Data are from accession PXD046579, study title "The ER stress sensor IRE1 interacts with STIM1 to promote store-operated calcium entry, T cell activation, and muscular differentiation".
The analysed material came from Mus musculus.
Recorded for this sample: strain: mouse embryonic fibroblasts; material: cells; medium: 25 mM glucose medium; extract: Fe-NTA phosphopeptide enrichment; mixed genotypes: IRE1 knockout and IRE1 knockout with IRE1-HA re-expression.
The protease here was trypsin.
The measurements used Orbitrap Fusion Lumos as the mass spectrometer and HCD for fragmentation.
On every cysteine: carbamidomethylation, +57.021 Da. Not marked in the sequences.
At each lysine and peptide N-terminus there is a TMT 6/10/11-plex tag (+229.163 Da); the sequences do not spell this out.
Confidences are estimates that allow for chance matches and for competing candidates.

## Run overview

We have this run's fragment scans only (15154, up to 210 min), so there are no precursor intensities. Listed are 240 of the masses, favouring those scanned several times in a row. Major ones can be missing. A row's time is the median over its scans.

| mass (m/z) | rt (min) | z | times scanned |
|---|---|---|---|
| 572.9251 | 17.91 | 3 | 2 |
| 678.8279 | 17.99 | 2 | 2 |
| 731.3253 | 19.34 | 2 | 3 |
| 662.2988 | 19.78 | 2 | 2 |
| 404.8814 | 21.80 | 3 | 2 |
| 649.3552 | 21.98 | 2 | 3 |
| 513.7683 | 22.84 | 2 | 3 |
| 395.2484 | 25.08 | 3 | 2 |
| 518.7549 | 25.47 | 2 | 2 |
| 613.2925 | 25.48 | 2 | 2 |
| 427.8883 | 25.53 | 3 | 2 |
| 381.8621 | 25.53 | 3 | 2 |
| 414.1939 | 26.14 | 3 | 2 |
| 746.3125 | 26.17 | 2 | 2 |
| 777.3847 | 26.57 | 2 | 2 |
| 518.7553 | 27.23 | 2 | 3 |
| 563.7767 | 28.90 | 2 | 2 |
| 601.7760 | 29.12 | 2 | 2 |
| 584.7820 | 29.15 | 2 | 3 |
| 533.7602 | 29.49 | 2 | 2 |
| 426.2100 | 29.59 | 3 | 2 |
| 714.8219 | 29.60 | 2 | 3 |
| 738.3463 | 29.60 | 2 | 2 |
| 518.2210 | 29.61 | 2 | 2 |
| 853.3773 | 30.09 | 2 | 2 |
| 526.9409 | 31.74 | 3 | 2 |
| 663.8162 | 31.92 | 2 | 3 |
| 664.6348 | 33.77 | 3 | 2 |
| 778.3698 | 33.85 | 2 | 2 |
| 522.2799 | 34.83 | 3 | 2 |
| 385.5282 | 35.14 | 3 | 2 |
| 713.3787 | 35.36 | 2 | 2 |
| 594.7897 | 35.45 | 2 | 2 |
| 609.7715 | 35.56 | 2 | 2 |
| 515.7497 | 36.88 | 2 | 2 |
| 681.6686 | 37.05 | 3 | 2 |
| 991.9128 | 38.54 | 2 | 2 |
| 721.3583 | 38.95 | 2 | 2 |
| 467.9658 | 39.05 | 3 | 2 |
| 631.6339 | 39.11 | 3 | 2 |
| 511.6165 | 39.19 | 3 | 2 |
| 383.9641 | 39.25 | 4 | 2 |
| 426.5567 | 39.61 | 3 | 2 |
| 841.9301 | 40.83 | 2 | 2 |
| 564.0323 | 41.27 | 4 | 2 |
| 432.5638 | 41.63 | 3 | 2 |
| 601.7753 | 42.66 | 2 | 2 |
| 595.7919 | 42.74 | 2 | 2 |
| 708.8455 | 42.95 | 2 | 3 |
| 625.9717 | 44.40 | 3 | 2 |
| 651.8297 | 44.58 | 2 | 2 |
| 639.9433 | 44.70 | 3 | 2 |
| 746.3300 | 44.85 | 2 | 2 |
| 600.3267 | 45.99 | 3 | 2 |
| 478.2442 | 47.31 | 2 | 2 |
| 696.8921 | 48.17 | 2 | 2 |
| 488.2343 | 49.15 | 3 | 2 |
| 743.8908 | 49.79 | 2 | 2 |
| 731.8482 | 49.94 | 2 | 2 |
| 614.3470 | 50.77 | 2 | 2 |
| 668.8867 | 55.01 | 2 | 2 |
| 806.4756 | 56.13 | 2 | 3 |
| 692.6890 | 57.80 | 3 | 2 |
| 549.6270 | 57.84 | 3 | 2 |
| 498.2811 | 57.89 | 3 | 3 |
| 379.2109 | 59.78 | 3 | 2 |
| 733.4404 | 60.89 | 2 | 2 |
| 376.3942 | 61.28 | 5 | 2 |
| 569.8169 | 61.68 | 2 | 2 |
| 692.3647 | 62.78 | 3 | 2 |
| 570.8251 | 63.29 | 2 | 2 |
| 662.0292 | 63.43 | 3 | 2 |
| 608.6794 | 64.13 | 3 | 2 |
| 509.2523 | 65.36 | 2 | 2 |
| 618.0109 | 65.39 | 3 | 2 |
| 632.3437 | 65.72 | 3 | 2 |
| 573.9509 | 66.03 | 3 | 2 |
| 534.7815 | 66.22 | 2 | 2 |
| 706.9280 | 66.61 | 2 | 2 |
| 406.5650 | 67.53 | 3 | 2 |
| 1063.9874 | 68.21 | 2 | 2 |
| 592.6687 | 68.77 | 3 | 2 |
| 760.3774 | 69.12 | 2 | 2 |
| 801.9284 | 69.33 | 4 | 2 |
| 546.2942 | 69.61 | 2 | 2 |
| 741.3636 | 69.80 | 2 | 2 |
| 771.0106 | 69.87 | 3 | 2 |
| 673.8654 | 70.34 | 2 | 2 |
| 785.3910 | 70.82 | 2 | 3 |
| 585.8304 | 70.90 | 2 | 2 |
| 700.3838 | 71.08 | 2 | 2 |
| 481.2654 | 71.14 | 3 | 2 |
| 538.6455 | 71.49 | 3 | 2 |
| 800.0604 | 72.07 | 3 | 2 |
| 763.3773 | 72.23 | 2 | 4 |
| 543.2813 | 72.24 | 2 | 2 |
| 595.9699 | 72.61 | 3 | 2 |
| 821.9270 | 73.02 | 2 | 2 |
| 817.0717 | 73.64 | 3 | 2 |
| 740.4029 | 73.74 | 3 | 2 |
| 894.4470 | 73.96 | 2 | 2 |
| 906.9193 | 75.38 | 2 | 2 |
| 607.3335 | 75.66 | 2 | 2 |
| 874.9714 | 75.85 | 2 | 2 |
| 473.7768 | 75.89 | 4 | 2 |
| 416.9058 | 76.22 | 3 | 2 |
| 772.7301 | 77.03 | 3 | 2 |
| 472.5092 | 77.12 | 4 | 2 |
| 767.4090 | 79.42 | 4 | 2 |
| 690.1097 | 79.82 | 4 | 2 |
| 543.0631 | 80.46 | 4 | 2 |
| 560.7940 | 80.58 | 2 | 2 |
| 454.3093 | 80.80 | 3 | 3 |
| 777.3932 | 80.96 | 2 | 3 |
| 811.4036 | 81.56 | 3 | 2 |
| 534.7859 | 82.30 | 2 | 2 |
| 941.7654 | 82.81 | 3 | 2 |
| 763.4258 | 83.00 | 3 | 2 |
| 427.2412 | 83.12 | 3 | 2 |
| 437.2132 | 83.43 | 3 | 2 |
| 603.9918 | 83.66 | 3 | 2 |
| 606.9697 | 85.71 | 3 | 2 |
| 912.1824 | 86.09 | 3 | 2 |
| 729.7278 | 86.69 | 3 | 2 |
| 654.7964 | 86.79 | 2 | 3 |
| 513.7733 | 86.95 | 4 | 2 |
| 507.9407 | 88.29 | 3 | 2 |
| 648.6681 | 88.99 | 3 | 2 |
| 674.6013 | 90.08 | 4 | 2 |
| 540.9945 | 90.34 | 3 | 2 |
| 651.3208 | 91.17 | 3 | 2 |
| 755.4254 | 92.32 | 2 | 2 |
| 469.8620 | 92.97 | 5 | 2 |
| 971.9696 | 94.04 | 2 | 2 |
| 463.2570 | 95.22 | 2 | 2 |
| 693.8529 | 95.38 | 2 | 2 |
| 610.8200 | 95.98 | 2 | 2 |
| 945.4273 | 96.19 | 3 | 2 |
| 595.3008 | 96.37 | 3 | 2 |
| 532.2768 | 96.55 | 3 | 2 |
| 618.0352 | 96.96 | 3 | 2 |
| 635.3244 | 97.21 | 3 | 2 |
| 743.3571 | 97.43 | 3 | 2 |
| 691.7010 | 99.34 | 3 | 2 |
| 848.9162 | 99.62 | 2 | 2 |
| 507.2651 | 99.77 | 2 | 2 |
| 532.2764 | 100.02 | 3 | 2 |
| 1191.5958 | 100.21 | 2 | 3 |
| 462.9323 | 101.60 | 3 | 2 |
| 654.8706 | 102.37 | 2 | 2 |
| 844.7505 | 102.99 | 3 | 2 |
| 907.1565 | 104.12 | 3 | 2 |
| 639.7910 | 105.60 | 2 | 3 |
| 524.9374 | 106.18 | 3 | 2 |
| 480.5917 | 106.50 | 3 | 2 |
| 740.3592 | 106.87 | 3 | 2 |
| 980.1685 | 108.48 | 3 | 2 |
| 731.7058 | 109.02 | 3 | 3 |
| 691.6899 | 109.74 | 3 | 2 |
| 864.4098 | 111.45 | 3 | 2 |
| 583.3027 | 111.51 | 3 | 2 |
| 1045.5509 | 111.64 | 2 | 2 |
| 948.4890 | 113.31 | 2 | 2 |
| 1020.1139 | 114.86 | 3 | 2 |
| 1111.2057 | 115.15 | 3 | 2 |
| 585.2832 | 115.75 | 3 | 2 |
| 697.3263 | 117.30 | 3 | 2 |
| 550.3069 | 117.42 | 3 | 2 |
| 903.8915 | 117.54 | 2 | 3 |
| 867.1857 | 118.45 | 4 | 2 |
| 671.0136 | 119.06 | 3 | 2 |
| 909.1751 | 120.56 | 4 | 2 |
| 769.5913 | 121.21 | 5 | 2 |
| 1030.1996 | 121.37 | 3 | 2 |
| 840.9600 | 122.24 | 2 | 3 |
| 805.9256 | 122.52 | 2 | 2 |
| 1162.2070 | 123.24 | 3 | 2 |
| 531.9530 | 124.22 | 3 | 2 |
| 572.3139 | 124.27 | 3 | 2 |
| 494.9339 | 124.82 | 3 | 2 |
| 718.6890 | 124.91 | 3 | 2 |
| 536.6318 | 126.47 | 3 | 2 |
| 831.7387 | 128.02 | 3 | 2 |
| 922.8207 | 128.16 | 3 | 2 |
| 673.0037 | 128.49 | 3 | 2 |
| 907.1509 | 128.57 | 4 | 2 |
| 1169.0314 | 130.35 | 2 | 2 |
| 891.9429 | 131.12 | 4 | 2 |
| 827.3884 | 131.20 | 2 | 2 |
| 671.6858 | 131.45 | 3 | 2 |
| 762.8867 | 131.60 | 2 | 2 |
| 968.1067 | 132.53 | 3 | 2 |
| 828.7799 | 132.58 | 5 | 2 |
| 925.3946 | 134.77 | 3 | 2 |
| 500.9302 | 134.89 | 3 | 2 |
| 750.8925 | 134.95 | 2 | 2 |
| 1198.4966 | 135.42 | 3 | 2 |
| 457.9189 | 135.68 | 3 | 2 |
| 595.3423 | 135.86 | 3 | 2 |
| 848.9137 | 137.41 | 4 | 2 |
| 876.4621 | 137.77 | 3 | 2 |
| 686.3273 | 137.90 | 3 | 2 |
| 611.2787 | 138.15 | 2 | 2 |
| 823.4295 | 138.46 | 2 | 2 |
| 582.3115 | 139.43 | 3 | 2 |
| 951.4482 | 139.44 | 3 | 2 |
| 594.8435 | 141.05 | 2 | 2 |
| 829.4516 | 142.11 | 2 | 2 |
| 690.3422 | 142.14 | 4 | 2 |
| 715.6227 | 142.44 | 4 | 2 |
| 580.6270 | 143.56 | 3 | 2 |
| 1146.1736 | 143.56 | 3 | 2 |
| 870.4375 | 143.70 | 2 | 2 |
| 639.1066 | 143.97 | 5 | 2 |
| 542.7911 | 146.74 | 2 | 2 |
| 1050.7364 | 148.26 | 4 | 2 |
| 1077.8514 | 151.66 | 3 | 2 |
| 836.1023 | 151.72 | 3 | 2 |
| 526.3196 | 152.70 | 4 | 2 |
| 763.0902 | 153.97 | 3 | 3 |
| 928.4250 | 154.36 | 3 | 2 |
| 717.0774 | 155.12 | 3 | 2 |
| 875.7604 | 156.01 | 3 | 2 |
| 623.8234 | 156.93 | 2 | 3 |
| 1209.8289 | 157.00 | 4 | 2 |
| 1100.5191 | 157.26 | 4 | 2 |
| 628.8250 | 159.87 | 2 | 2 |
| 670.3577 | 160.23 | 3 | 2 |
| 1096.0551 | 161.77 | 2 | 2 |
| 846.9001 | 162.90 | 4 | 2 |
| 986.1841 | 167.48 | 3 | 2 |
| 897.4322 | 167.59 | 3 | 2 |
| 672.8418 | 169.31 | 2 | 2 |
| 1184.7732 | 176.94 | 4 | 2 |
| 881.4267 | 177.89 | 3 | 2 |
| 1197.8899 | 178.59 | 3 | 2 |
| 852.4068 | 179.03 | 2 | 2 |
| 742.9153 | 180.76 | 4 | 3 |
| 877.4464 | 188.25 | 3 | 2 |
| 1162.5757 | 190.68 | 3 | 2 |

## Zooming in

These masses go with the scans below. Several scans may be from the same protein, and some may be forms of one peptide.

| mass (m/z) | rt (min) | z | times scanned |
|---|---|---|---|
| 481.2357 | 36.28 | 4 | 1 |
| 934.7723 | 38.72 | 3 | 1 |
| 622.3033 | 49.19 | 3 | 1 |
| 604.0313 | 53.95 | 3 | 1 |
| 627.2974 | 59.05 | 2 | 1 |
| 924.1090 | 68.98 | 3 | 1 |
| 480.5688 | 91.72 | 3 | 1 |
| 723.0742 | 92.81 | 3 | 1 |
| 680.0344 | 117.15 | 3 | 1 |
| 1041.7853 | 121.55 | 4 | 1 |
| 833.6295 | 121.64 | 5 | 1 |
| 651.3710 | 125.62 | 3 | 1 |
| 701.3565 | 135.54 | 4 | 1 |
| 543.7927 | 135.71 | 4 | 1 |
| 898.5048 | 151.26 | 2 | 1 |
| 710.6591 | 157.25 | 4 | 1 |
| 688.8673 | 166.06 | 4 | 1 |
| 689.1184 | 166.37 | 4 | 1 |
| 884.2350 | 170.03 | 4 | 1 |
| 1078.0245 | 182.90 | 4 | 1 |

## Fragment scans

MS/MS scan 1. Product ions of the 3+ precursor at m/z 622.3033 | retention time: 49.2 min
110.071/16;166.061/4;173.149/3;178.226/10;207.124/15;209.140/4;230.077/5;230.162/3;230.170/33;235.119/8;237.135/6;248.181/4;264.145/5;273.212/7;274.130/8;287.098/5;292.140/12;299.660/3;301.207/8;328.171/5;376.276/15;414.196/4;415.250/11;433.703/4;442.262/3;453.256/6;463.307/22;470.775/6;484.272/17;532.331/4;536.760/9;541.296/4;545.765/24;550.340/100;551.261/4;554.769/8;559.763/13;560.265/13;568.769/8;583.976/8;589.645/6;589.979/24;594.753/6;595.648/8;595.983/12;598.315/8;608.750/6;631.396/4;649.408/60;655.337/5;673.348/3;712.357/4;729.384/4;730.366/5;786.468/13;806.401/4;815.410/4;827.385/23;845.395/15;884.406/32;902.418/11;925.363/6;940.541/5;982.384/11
Peptide: ANS[+79.9663]GGGGDGPHVSSK [99%]
Assigned peaks:
m/z 110.071: imm(H)
m/z 207.124: int(PH-CO)
m/z 209.140: int(HV-CO)
m/z 230.077: int(GGD)
m/z 230.170: tag ion
m/z 235.119: int(PH)
m/z 237.135: int(HV)
m/z 273.212: a1
m/z 287.098: int(GGGD)
m/z 292.140: int(GPH)
m/z 301.207: b1
m/z 376.276: y1
m/z 415.250: b2
m/z 442.262: y6++
m/z 463.307: y2
m/z 470.775: y7++
m/z 484.272: b3-H3PO4
m/z 532.331: y3-H2O
m/z 541.296: b4-H3PO4
m/z 550.340: y3
m/z 559.763: b11-H3PO4++
m/z 560.265: b11-H3PO4++ isotope
m/z 589.645: prec-H3PO4+++
m/z 598.315: b5-H3PO4
m/z 608.750: b11++
m/z 631.396: y4-H2O
m/z 649.408: y4
m/z 655.337: b6-H3PO4
m/z 712.357: b7-H3PO4
m/z 786.468: y5
m/z 827.385: b8-H3PO4
m/z 884.406: b9-H3PO4
m/z 925.363: b8
m/z 940.541: y7
m/z 982.384: b9

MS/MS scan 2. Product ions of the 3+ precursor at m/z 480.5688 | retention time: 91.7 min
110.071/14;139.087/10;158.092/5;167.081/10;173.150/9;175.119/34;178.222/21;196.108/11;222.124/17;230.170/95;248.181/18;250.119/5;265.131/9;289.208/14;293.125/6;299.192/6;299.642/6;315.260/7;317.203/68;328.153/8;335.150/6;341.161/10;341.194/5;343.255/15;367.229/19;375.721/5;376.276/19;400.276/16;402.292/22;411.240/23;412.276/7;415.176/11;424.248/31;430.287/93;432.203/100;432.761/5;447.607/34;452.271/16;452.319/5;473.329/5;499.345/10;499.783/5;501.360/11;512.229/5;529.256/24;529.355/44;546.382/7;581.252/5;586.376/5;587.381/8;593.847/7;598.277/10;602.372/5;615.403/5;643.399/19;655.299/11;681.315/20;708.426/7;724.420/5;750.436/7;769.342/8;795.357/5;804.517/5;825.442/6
Peptide: SIVNTS[+79.9663]PPCR [98%]
Assigned peaks:
m/z 158.092: y1-NH3
m/z 175.119: y1
m/z 230.170: tag ion
m/z 265.131: y4++
m/z 289.208: a1
m/z 299.642: y5-H3PO4++
m/z 317.203: b1
m/z 335.150: y2
m/z 402.292: a2
m/z 412.276: b2-H2O
m/z 415.176: y3-NH3
m/z 430.287: b2
m/z 432.203: y3
m/z 501.360: a3
m/z 512.229: y4-NH3
m/z 529.256: y4
m/z 529.355: b3
m/z 598.277: y5-H3PO4
m/z 615.403: a4
m/z 643.399: b4

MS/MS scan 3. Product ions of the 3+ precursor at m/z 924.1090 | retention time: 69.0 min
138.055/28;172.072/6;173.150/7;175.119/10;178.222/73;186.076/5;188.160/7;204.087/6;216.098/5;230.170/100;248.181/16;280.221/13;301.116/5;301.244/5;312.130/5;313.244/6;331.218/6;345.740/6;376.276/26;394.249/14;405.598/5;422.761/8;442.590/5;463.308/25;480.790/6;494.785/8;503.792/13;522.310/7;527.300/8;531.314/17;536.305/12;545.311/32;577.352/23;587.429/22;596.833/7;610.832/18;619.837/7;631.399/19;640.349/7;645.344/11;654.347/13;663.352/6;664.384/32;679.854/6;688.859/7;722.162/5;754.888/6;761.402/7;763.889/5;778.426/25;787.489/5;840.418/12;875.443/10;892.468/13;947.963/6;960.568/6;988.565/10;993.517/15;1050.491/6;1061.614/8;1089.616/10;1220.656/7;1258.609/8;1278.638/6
Peptide: KMS[+79.9663]GGSTMSSGGGNTNNSNSK [95%]
Assigned peaks:
m/z 172.072: int(GN)
m/z 216.098: int(NT)
m/z 230.170: tag ion
m/z 376.276: y1
m/z 394.249: b3-H3PO4++
m/z 422.761: b4-H3PO4++
m/z 463.308: y2
m/z 494.785: b6-H3PO4++
m/z 545.311: b7-H3PO4++
m/z 577.352: y3
m/z 587.429: b1
m/z 610.832: b8-H3PO4++
m/z 654.347: b9-H3PO4++
m/z 664.384: y4
m/z 754.888: b12-H3PO4++
m/z 761.402: y5-NH3
m/z 778.426: y5
m/z 787.489: b3-H3PO4
m/z 840.418: b14-H3PO4++
m/z 875.443: y6-NH3
m/z 892.468: y6
m/z 947.963: b16-H3PO4++
m/z 988.565: b6-H3PO4
m/z 993.517: y7
m/z 1089.616: b7-H3PO4
m/z 1220.656: b8-H3PO4

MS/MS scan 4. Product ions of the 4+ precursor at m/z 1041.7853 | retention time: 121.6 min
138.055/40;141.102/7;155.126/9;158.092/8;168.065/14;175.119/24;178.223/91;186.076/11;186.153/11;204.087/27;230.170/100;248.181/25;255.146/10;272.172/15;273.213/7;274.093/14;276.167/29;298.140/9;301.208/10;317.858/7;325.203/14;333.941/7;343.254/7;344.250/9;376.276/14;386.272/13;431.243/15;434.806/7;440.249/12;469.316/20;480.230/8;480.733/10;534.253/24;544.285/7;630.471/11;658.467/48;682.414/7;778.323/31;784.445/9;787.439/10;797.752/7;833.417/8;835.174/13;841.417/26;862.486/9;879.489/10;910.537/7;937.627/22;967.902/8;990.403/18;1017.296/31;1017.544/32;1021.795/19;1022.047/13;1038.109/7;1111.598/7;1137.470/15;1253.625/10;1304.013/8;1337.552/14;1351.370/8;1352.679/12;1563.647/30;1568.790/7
Peptide: AKPLS[+79.9663]PEAQPKEEAKPEAEFPDEDEETR [99%]
Assigned peaks:
m/z 158.092: y1-NH3
m/z 175.119: y1
m/z 230.170: tag ion
m/z 273.213: a1
m/z 276.167: y2
m/z 298.140: int(PEA)
m/z 301.208: b1
m/z 434.806: b4++
m/z 469.316: b5-H3PO4++
m/z 534.253: y4
m/z 630.471: a2
m/z 658.467: b2
m/z 778.323: y6
m/z 784.445: int(PKEEA)
m/z 937.627: b5-H3PO4
m/z 990.403: y8
m/z 1017.296: prec-H3PO4++++
m/z 1017.544: prec-H3PO4++++ isotope
m/z 1038.109: b13-H3PO4++
m/z 1137.470: y9
m/z 1337.552: y11
m/z 1352.679: y19++
m/z 1563.647: y13

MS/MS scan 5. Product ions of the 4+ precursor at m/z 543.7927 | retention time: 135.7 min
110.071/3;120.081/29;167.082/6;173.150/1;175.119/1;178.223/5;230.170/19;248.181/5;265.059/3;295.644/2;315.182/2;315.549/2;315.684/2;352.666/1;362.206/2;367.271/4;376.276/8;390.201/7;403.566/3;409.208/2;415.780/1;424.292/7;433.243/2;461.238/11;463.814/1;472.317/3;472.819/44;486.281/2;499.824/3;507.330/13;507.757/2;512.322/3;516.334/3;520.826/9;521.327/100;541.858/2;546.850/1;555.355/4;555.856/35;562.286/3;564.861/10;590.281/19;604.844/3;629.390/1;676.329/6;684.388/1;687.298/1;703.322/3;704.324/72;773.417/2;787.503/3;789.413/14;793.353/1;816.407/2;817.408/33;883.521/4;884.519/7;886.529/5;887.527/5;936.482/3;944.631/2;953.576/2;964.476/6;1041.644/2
Peptide: CAENLFPS[+79.9663]PNKK [99%]
Assigned peaks:
m/z 120.081: imm(F)
m/z 230.170: tag ion
m/z 265.059: int(PS[+79.9663])
m/z 315.549: y4+++
m/z 362.206: a1
m/z 367.271: y2++
m/z 376.276: y1
m/z 390.201: b1
m/z 403.566: y6+++
m/z 415.780: y3-NH3++
m/z 424.292: y3++
m/z 433.243: a2
m/z 461.238: b2
m/z 472.819: y4++
m/z 507.330: y5-H3PO4++
m/z 555.856: y6-H3PO4++
m/z 562.286: a3
m/z 590.281: b3
m/z 604.844: y6++
m/z 629.390: y7-H3PO4++
m/z 676.329: a4
m/z 687.298: b4-NH3
m/z 704.324: b4
m/z 789.413: a5
m/z 817.408: b5
m/z 936.482: a6
m/z 944.631: y4
m/z 964.476: b6

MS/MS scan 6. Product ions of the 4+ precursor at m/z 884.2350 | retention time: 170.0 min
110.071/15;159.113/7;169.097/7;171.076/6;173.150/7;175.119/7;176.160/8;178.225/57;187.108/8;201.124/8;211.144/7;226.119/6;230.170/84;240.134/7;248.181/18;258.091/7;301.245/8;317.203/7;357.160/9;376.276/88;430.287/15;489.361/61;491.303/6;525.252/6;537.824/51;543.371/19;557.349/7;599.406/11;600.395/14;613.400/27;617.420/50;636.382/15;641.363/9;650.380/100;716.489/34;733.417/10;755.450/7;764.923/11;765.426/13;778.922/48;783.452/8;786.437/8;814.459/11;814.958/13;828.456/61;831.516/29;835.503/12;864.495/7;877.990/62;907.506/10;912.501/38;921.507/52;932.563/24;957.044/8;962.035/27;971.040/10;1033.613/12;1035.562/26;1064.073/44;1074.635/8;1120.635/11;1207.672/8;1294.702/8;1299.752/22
Peptide: VVECKPQPCVVSVEGLSSSTTDVQLK [99%]
Assigned peaks:
m/z 159.113: int(VS-CO)
m/z 169.097: int(VS-H2O)
m/z 187.108: int(VS)
m/z 201.124: int(LS)
m/z 226.119: int(PQ)
m/z 230.170: tag ion
m/z 258.091: int(PC)
m/z 301.245: a1
m/z 357.160: int(PCV)
m/z 376.276: y1
m/z 489.361: y2
m/z 537.824: b5++
m/z 557.349: b3
m/z 599.406: y3-H2O
m/z 600.395: y3-NH3
m/z 617.420: y3
m/z 650.380: b7++
m/z 716.489: y4
m/z 778.922: b9++
m/z 828.456: b10++
m/z 831.516: y5
m/z 877.990: b11++
m/z 912.501: b12-H2O++
m/z 921.507: b12++
m/z 932.563: y6
m/z 962.035: b13-H2O++
m/z 971.040: b13++
m/z 1033.613: y7
m/z 1035.562: b14++
m/z 1064.073: b15++
m/z 1074.635: b5
m/z 1120.635: y8
m/z 1207.672: y9
m/z 1294.702: y10
m/z 1299.752: b7

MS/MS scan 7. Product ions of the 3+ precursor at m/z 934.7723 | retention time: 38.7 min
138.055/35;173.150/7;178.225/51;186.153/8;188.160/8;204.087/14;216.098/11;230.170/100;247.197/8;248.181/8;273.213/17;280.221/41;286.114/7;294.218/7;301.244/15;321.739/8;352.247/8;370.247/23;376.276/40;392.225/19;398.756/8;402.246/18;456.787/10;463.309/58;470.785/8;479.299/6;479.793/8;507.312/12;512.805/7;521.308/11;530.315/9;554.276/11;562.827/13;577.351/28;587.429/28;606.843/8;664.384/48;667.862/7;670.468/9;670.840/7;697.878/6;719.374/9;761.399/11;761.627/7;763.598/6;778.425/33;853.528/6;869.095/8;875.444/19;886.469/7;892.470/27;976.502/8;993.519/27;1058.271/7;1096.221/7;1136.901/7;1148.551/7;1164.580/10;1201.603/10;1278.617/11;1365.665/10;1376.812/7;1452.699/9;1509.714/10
Relative to scan 3, the neutral mass is about 31.99 Da heavier. Recurring here: scan 3's b1, y1, y2, y3, y4, y5, y6 and y7.
Peptide: KM[+15.9949]S[+79.9663]GGSTM[+15.9949]SSGGGNTNNSNSK [75%] / KM[+15.9949]SGGS[+79.9663]TM[+15.9949]SSGGGNTNNSNSK [10%] / KM[+15.9949]SGGST[+79.9663]M[+15.9949]SSGGGNTNNSNSK [5%]
Localization is not certain.
Assigned peaks (top candidate):
m/z 230.170: tag ion
m/z 286.114: int(GGGN)
m/z 294.218: b1++
m/z 376.276: y1
m/z 402.246: b3-H3PO4++
m/z 463.309: y2
m/z 577.351: y3
m/z 587.429: b1
m/z 664.384: y4
m/z 670.468: b2-CH4SO
m/z 761.399: y5-NH3
m/z 778.425: y5
m/z 875.444: y6-NH3
m/z 892.470: y6
m/z 993.519: y7
m/z 1164.580: y9
m/z 1278.617: y11
m/z 1365.665: y12
m/z 1452.699: y13

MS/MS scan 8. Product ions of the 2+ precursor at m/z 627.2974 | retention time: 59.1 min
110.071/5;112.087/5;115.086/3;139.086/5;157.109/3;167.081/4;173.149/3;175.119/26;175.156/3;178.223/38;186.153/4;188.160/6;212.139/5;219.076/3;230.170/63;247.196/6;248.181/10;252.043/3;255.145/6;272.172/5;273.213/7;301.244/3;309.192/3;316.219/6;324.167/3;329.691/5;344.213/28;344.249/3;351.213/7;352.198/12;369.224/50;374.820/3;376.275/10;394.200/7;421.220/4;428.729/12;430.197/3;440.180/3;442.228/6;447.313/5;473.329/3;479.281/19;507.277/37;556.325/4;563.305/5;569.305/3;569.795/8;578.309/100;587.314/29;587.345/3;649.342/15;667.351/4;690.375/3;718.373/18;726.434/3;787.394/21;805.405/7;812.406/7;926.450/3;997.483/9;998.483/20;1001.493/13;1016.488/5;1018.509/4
Peptide: NYPNS[+79.9663]PPR [99%]
Assigned peaks:
m/z 112.087: imm(R-NH3)
m/z 157.109: y1-H2O
m/z 175.119: y1
m/z 230.170: tag ion
m/z 255.145: y2-NH3
m/z 272.172: y2
m/z 316.219: a1
m/z 344.213: b1
m/z 351.213: y3-H2O
m/z 352.198: y3-NH3
m/z 369.224: y3
m/z 479.281: a2
m/z 507.277: b2
m/z 578.309: prec-H3PO4++
m/z 649.342: y6-H3PO4
m/z 690.375: a4
m/z 718.373: b4
m/z 787.394: b5-H3PO4
m/z 812.406: y7-H3PO4

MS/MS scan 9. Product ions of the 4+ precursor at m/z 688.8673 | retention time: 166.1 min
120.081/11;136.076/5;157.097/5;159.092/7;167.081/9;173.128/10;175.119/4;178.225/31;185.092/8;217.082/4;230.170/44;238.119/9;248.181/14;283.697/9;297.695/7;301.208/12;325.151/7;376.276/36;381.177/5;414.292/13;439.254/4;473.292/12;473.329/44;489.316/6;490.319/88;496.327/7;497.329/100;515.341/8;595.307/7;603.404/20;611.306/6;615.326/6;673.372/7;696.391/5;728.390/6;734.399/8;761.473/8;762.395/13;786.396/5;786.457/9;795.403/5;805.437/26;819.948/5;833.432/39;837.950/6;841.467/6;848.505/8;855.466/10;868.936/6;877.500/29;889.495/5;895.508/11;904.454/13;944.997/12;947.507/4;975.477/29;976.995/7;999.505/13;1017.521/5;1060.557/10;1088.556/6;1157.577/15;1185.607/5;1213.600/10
Peptide: ALT[+79.9663]PPADPPRYTFAPSASLNK [99%]
Assigned peaks:
m/z 120.081: imm(F)
m/z 136.076: imm(Y)
m/z 157.097: int(PS-CO)
m/z 167.081: int(PS-H2O)
m/z 185.092: int(PS)
m/z 230.170: tag ion
m/z 301.208: b1
m/z 376.276: y1
m/z 381.177: int(PPAD)
m/z 414.292: b2
m/z 473.292: y2-NH3
m/z 490.319: y2
m/z 497.329: b3-H3PO4
m/z 595.307: b3
m/z 603.404: y3
m/z 615.326: int(PPRYT)
m/z 761.473: y5
m/z 762.395: int(PPRYTF)
m/z 786.396: b12-H2O++
m/z 795.403: b12++
m/z 819.948: b13-H3PO4++
m/z 848.505: y6
m/z 855.466: b14-H3PO4++
m/z 868.936: b13++
m/z 877.500: b7-H3PO4
m/z 889.495: y14++
m/z 904.454: b14++
m/z 947.507: b16-H3PO4++
m/z 975.477: b7

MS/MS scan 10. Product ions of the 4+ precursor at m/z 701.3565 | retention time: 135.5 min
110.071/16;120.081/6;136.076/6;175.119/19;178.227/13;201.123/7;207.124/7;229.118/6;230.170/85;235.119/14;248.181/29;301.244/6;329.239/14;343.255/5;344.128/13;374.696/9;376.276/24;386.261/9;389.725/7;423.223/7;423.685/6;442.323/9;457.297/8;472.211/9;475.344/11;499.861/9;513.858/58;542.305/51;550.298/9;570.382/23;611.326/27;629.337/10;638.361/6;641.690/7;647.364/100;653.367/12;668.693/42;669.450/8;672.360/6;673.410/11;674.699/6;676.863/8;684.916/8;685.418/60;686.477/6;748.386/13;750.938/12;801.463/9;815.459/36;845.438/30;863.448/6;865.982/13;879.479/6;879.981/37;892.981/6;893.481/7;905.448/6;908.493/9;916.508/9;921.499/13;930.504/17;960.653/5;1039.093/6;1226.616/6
Peptide: VLQVKPMDMEETPHS[+79.9663]PQAAR [99%]
Assigned peaks:
m/z 110.071: imm(H)
m/z 175.119: y1
m/z 207.124: int(PH-CO)
m/z 230.170: tag ion
m/z 235.119: int(PH)
m/z 301.244: a1
m/z 329.239: b1
m/z 344.128: int(PMD)
m/z 374.696: y7-H3PO4++
m/z 423.223: y8-H3PO4++
m/z 423.685: y7++
m/z 442.323: b2
m/z 472.211: y8++
m/z 513.858: b5++
m/z 542.305: y5
m/z 570.382: b3
m/z 611.326: y6-H3PO4
m/z 669.450: b4
m/z 676.863: prec-H3PO4++++
m/z 685.418: b8++
m/z 748.386: y7-H3PO4
m/z 750.938: b9++
m/z 815.459: b10++
m/z 845.438: y8-H3PO4
m/z 879.981: b11++
m/z 921.499: b12-H2O++
m/z 930.504: b12++

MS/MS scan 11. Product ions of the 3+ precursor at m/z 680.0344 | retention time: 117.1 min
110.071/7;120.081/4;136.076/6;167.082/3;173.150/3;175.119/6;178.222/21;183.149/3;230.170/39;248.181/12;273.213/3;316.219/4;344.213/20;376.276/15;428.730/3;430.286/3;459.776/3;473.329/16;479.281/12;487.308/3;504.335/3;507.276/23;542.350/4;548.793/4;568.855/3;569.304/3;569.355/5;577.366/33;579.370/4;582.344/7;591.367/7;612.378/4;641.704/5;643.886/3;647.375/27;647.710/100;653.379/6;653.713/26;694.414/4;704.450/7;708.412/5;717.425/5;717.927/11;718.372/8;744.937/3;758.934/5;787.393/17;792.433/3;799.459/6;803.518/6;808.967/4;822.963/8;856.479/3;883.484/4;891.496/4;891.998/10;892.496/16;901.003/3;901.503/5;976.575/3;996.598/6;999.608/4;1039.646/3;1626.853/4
Against scan 8, the neutral mass is about 784.50 Da heavier. The peaks in common include that scan's b1, b2 and b4.
Peptide: NYPNS[+79.9663]PPRVLSQK [99%]
Assigned peaks:
m/z 136.076: imm(Y)
m/z 230.170: tag ion
m/z 316.219: a1
m/z 344.213: b1
m/z 376.276: y1
m/z 479.281: a2
m/z 487.308: y2-NH3
m/z 504.335: y2
m/z 507.276: b2
m/z 568.855: y8-NH3++
m/z 569.304: b8-H3PO4++
m/z 577.366: y8++
m/z 591.367: y3
m/z 647.375: prec-H3PO4+++
m/z 704.450: y4
m/z 717.425: y11-H3PO4++
m/z 718.372: b4
m/z 787.393: b5-H3PO4
m/z 803.518: y5
m/z 1039.646: y7-NH3

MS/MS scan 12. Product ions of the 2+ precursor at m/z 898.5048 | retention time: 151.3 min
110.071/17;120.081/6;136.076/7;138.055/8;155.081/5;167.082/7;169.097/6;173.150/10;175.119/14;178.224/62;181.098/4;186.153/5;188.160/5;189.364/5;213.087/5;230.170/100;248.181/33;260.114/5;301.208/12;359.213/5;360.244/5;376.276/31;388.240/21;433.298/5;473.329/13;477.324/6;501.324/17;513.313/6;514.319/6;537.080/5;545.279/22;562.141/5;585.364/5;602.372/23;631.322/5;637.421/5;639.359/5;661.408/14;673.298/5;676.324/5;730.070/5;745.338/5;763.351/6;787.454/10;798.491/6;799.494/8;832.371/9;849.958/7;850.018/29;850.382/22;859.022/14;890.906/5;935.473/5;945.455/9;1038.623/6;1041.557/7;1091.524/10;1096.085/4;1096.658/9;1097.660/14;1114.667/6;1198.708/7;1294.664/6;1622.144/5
Peptide: ASITPVLGS[+79.9663]PSTK [99%]
Assigned peaks:
m/z 230.170: tag ion
m/z 301.208: b1
m/z 360.244: a2
m/z 376.276: y1
m/z 388.240: b2
m/z 473.329: a3
m/z 477.324: y2
m/z 501.324: b3
m/z 602.372: b4
m/z 661.408: y4
m/z 787.454: y6-H3PO4
m/z 798.491: b6
m/z 1096.658: y9-H3PO4

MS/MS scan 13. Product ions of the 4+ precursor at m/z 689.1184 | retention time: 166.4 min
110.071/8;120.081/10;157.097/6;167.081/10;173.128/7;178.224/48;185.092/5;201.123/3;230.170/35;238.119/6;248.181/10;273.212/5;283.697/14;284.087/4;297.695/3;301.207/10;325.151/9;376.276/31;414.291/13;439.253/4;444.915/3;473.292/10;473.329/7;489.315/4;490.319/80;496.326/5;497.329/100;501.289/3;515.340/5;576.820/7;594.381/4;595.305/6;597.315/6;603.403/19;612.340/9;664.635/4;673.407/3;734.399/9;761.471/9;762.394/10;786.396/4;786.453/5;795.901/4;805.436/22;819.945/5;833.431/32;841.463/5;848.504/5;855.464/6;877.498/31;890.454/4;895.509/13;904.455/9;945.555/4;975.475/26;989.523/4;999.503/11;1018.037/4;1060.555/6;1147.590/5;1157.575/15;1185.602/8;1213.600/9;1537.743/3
Peptide: ALT[+79.9663]PPADPPRYTFAPSASLNK selected as M+1 [99%]
Assigned peaks:
m/z 120.081: imm(F)
m/z 157.097: int(PS-CO)
m/z 167.081: int(PS-H2O)
m/z 173.128: int(SL-CO)
m/z 185.092: int(PS)
m/z 201.123: int(SL)
m/z 230.170: tag ion
m/z 273.212: a1
m/z 301.207: b1
m/z 376.276: y1
m/z 414.291: b2
m/z 473.292: y2-NH3
m/z 490.319: y2
m/z 497.329: b3-H3PO4
m/z 594.381: b4-H3PO4
m/z 595.305: b3
m/z 603.403: y3
m/z 673.407: y4-NH3
m/z 761.471: y5
m/z 762.394: int(PPRYTF)
m/z 786.396: b12-H2O++
m/z 819.945: b13-H3PO4++
m/z 848.504: y6
m/z 855.464: b14-H3PO4++
m/z 877.498: b7-H3PO4
m/z 904.455: b14++
m/z 945.555: y7
m/z 975.475: b7

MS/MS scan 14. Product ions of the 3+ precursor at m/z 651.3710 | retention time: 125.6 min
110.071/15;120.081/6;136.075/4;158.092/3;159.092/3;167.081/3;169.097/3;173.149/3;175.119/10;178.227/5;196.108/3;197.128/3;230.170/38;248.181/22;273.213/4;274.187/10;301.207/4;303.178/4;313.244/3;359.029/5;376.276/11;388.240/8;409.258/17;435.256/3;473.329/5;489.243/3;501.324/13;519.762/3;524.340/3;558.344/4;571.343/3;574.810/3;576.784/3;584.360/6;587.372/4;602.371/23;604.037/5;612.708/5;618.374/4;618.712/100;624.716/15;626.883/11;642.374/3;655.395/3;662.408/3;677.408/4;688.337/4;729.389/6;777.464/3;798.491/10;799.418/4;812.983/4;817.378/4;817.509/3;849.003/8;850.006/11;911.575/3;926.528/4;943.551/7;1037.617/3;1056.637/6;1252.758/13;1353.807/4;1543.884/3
Relative to scan 12, this peptide measures about 156.10 Da heavier. The peaks in common include scan 12's b1, b2, b3, b4 and b6. Moved by the same mass: scan 12's y4 to 817.509 (y5 here).
Peptide: ASITPVLGS[+79.9663]PSTKR [99%]
Assigned peaks:
m/z 158.092: y1-NH3
m/z 175.119: y1
m/z 197.128: int(PV)
m/z 230.170: tag ion
m/z 273.213: a1
m/z 301.207: b1
m/z 388.240: b2
m/z 409.258: y5++
m/z 473.329: a3
m/z 501.324: b3
m/z 584.360: b4-H2O
m/z 602.371: b4
m/z 618.712: prec-H3PO4+++
m/z 626.883: y10-H3PO4++
m/z 677.408: y11-H3PO4++
m/z 777.464: y13-H3PO4++
m/z 798.491: b6
m/z 817.509: y5
m/z 911.575: b7
m/z 943.551: y7-H3PO4
m/z 1037.617: b9-H3PO4
m/z 1056.637: y8-H3PO4
m/z 1252.758: y10-H3PO4
m/z 1353.807: y11-H3PO4

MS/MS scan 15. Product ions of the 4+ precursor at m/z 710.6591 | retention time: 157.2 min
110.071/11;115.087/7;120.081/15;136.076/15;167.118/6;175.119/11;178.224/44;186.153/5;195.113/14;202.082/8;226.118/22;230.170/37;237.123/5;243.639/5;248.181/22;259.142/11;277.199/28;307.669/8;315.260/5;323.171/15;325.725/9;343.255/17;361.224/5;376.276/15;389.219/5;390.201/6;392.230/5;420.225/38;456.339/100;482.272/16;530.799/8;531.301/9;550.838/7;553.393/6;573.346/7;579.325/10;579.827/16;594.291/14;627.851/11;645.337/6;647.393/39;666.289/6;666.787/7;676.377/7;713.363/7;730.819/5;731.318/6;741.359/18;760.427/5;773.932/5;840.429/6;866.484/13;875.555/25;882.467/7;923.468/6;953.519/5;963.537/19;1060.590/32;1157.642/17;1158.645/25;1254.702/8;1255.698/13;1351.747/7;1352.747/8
Peptide: LIPPPQPQPPPPPPPPPPQQQPIR [90%]
Assigned peaks:
m/z 175.119: y1
m/z 230.170: tag ion
m/z 315.260: a1
m/z 323.171: int(PPQ)
m/z 343.255: b1
m/z 389.219: int(PPPP)
m/z 420.225: int(PPPQ)
m/z 456.339: b2
m/z 482.272: y8++
m/z 530.799: y9++
m/z 531.301: y9++ isotope
m/z 553.393: b3
m/z 579.325: y10++
m/z 627.851: y11++
m/z 645.337: int(PPPQPQ)
m/z 676.377: y12++
m/z 866.484: y7
m/z 875.555: b6
m/z 963.537: y8
m/z 1060.590: y9
m/z 1157.642: y10
m/z 1158.645: y10 isotope
m/z 1254.702: y11
m/z 1351.747: y12
m/z 1352.747: y12 isotope

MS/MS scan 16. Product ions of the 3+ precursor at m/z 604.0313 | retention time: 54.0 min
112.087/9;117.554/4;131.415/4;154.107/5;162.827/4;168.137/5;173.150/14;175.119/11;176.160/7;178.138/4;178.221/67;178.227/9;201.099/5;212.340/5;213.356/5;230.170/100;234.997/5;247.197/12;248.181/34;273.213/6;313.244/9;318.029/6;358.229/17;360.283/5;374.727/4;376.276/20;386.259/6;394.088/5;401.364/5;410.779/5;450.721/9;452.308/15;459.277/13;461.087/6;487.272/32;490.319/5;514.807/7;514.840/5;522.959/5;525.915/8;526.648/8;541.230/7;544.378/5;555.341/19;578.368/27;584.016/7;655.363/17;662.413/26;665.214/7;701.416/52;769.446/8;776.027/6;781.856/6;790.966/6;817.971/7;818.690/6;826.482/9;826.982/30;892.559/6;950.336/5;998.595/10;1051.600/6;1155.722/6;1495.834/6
Peptide: QEPAPKPNNK [99%]
Assigned peaks:
m/z 230.170: tag ion
m/z 358.229: b1
m/z 376.276: y1
m/z 459.277: a2
m/z 487.272: b2
m/z 490.319: y2
m/z 555.341: b6++
m/z 578.368: y6++
m/z 655.363: b4
m/z 662.413: y8++
m/z 701.416: y4
m/z 1155.722: y6

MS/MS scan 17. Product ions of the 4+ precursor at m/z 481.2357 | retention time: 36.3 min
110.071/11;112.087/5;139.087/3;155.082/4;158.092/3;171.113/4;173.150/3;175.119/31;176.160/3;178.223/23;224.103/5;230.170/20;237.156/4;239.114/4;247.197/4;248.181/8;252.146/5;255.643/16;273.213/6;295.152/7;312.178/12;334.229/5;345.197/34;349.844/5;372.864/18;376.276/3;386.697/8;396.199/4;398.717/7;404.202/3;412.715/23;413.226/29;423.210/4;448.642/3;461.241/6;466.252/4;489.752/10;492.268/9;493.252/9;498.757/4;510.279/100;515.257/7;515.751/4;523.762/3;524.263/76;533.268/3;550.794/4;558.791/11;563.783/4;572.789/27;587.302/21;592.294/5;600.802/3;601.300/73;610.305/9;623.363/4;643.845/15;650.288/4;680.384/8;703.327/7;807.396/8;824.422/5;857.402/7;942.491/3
Peptide: DHRGEPGS[+79.9663]PGLPTHR [99%]
Assigned peaks:
m/z 110.071: imm(H)
m/z 112.087: imm(R-NH3)
m/z 155.082: int(PG)
m/z 158.092: y1-NH3
m/z 171.113: int(GL)
m/z 175.119: y1
m/z 230.170: tag ion
m/z 239.114: int(TH)
m/z 255.643: y4++
m/z 295.152: y2-NH3
m/z 312.178: y2
m/z 345.197: b1
m/z 396.199: y3-NH3
m/z 404.202: b5-NH3++
m/z 412.715: b5++
m/z 413.226: y3
m/z 461.241: b6++
m/z 489.752: b7++
m/z 492.268: y4-H2O
m/z 493.252: y4-NH3
m/z 510.279: y4
m/z 524.263: b8-H3PO4++
m/z 572.789: b9-H3PO4++
m/z 601.300: b10-H3PO4++
m/z 623.363: y5
m/z 650.288: b10++
m/z 680.384: y6
m/z 807.396: b5-NH3
m/z 824.422: b5

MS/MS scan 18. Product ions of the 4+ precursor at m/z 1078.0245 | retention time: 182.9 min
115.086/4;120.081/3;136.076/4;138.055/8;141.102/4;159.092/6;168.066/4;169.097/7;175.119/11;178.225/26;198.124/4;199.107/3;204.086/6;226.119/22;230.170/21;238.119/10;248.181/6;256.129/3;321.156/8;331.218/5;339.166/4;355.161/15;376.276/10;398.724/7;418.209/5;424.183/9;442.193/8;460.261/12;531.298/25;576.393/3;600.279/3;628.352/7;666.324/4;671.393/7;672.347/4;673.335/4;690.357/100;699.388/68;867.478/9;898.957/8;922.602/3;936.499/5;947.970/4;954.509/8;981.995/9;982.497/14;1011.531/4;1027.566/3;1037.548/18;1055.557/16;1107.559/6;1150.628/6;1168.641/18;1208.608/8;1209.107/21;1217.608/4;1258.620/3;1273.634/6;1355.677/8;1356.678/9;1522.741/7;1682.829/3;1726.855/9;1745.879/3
Peptide: TEAPAPASTIPQESWPGPTTPS[+79.9663]PTSRPPWAVDPAFAER [85%]
Assigned peaks:
m/z 120.081: imm(F)
m/z 141.102: int(AP-CO)
m/z 159.092: imm(W)
m/z 169.097: int(AP)
m/z 175.119: y1
m/z 198.124: int(PQ-CO)
m/z 199.107: int(PT)
m/z 226.119: int(PQ)
m/z 230.170: tag ion
m/z 238.119: int(PAS-H2O)
m/z 256.129: int(PAS)
m/z 331.218: b1
m/z 355.161: int(PQE)
m/z 442.193: int(PQES)
m/z 460.261: b2
m/z 531.298: b3
m/z 628.352: b4
m/z 666.324: int(PPWAVD)
m/z 671.393: a5
m/z 672.347: y6-H2O
m/z 673.335: y6-NH3
m/z 690.357: y6
m/z 699.388: b5
m/z 867.478: b7
m/z 898.957: y16++
m/z 936.499: b8-H2O
m/z 954.509: b8
m/z 981.995: y18-H3PO4++
m/z 982.497: y18-H3PO4++ isotope
m/z 1027.566: a9
m/z 1037.548: b9-H2O
m/z 1055.557: b9
m/z 1150.628: b10-H2O
m/z 1168.641: b10
m/z 1208.608: y23-H3PO4++
m/z 1209.107: y23-H3PO4++ isotope
m/z 1258.620: y11
m/z 1355.677: y12
m/z 1356.678: y12 isotope
m/z 1682.829: y15-NH3

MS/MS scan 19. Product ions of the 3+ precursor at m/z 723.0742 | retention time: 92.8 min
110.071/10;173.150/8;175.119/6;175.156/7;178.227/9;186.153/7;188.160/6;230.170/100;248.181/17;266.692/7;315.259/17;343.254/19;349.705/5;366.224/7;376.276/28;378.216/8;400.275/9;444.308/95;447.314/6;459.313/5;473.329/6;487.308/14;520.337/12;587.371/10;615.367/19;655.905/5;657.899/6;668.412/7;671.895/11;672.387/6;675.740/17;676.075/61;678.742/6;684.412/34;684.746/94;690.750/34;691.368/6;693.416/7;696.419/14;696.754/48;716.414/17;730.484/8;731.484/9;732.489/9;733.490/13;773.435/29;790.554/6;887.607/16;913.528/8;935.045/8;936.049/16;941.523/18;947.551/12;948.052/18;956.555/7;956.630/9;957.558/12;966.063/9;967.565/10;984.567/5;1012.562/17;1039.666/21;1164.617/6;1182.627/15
Peptide: LGSQTGPAATS[+79.9663]PGKK [98%]
Assigned peaks:
m/z 230.170: tag ion
m/z 315.259: a1
m/z 343.254: b1
m/z 376.276: y1
m/z 400.275: b2
m/z 444.308: y4++
m/z 459.313: a3
m/z 487.308: b3
m/z 587.371: a4
m/z 615.367: b4
m/z 716.414: b5
m/z 773.435: b6
m/z 790.554: y3
m/z 887.607: y4
m/z 913.528: a8
m/z 941.523: b8
m/z 956.630: y5-H3PO4
m/z 984.567: a9
m/z 1012.562: b9
m/z 1182.627: b11-H3PO4

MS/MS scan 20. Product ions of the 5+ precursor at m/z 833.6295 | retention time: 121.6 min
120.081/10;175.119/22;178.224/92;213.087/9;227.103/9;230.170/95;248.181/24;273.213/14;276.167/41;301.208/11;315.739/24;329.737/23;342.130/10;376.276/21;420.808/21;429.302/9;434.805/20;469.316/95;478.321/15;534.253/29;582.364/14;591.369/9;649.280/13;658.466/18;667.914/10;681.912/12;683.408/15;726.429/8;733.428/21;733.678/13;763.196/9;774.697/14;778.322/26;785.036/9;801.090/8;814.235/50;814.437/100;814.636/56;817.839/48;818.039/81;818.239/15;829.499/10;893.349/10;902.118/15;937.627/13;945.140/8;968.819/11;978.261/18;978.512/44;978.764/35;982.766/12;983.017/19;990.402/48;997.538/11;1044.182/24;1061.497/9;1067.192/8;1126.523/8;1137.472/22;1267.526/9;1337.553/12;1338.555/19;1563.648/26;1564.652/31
Same neutral mass as scan 4, in a different charge state and at about the same time. The peaks in common include that scan's y1, y2, y4, y6, y8, y9, y11 and y13.
Peptide: AKPLS[+79.9663]PEAQPKEEAKPEAEFPDEDEETR [99%]
Assigned peaks:
m/z 120.081: imm(F)
m/z 175.119: y1
m/z 230.170: tag ion
m/z 273.213: a1
m/z 276.167: y2
m/z 301.208: b1
m/z 329.737: b2++
m/z 342.130: int(PDE)
m/z 434.805: b4++
m/z 469.316: b5-H3PO4++
m/z 534.253: y4
m/z 582.364: b7-H3PO4++
m/z 649.280: y5
m/z 658.466: b2
m/z 681.912: b9-H3PO4++
m/z 778.322: y6
m/z 893.349: y7
m/z 902.118: y19+++
m/z 937.627: b5-H3PO4
m/z 990.402: y8
m/z 1137.472: y9
m/z 1337.553: y11
m/z 1338.555: y11 isotope
m/z 1563.648: y13
m/z 1564.652: y13 isotope

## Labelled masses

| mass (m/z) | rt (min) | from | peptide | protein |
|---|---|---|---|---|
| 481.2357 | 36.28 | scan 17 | DHRGEPGS[+79.9663]PGLPTHR | Arhgap22 |
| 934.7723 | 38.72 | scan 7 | KM[+15.9949]S[+79.9663]GGSTM[+15.9949]SSGGGNTNNSNSK (site uncertain) | Ldb1 |
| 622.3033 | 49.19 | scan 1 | ANS[+79.9663]GGGGDGPHVSSK | Rbm33 |
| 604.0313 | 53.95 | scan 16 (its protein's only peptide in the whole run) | QEPAPKPNNK | Cpsf7 (rests on one peptide) |
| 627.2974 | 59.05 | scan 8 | NYPNS[+79.9663]PPR | Esco2 |
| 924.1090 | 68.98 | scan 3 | KMS[+79.9663]GGSTMSSGGGNTNNSNSK | Ldb1 |
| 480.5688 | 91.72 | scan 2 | SIVNTS[+79.9663]PPCR | Rbm33 |
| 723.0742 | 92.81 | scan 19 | LGSQTGPAATS[+79.9663]PGKK | Arhgap22 |
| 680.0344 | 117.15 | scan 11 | NYPNS[+79.9663]PPRVLSQK | Esco2 |
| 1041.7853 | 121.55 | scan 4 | AKPLS[+79.9663]PEAQPKEEAKPEAEFPDEDEETR | Rbm33 |
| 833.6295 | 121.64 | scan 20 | AKPLS[+79.9663]PEAQPKEEAKPEAEFPDEDEETR | Rbm33 |
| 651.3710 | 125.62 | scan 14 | ASITPVLGS[+79.9663]PSTKR | Fam13b |
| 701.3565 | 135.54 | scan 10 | VLQVKPMDMEETPHS[+79.9663]PQAAR | Rbm33 |
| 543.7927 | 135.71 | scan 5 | CAENLFPS[+79.9663]PNKK | Esco2 |
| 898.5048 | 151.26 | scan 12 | ASITPVLGS[+79.9663]PSTK | Fam13b |
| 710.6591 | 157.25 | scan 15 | LIPPPQPQPPPPPPPPPPQQQPIR | Rbm33 |
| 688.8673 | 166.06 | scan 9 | ALT[+79.9663]PPADPPRYTFAPSASLNK | Pdlim7 |
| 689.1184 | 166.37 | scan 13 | ALT[+79.9663]PPADPPRYTFAPSASLNK selected as M+1 | Pdlim7 |
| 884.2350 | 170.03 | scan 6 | VVECKPQPCVVSVEGLSSSTTDVQLK | Rbm33 |
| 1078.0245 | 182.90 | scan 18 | TEAPAPASTIPQESWPGPTTPS[+79.9663]PTSRPPWAVDPAFAER | Pdlim7 |

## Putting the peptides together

- Scans 1, 2, 4, 6, 10, 15 and 20: 6 peptides of RNA-binding protein 33 (Rbm33, Q9CXK9). These scans cover residues 360-383, 787-796, 812-839, 988-1007, 1030-1044 and 1151-1176 of its 1231 residues.
- Scans 5, 8 and 11: 3 peptides of N-acetyltransferase ESCO2 (Esco2, Q8CIB9). These scans cover residues 34-45 and 196-208 of its 592 residues.
- Scans 9, 13 and 18: 2 peptides of PDZ and LIM domain protein 7 (Pdlim7, Q3TJD7). These scans cover residues 94-114 and 196-233 of its 457 residues.
- Scans 12 and 14: 2 peptides of Protein FAM13B (Fam13b, Q8K2H3). These scans cover residues 688-701 of its 851 residues.
- Scans 17 and 19: 2 peptides of Rho GTPase-activating protein 22 (Arhgap22, Q8BL80). These scans cover residues 380-394 and 414-428 of its 702 residues.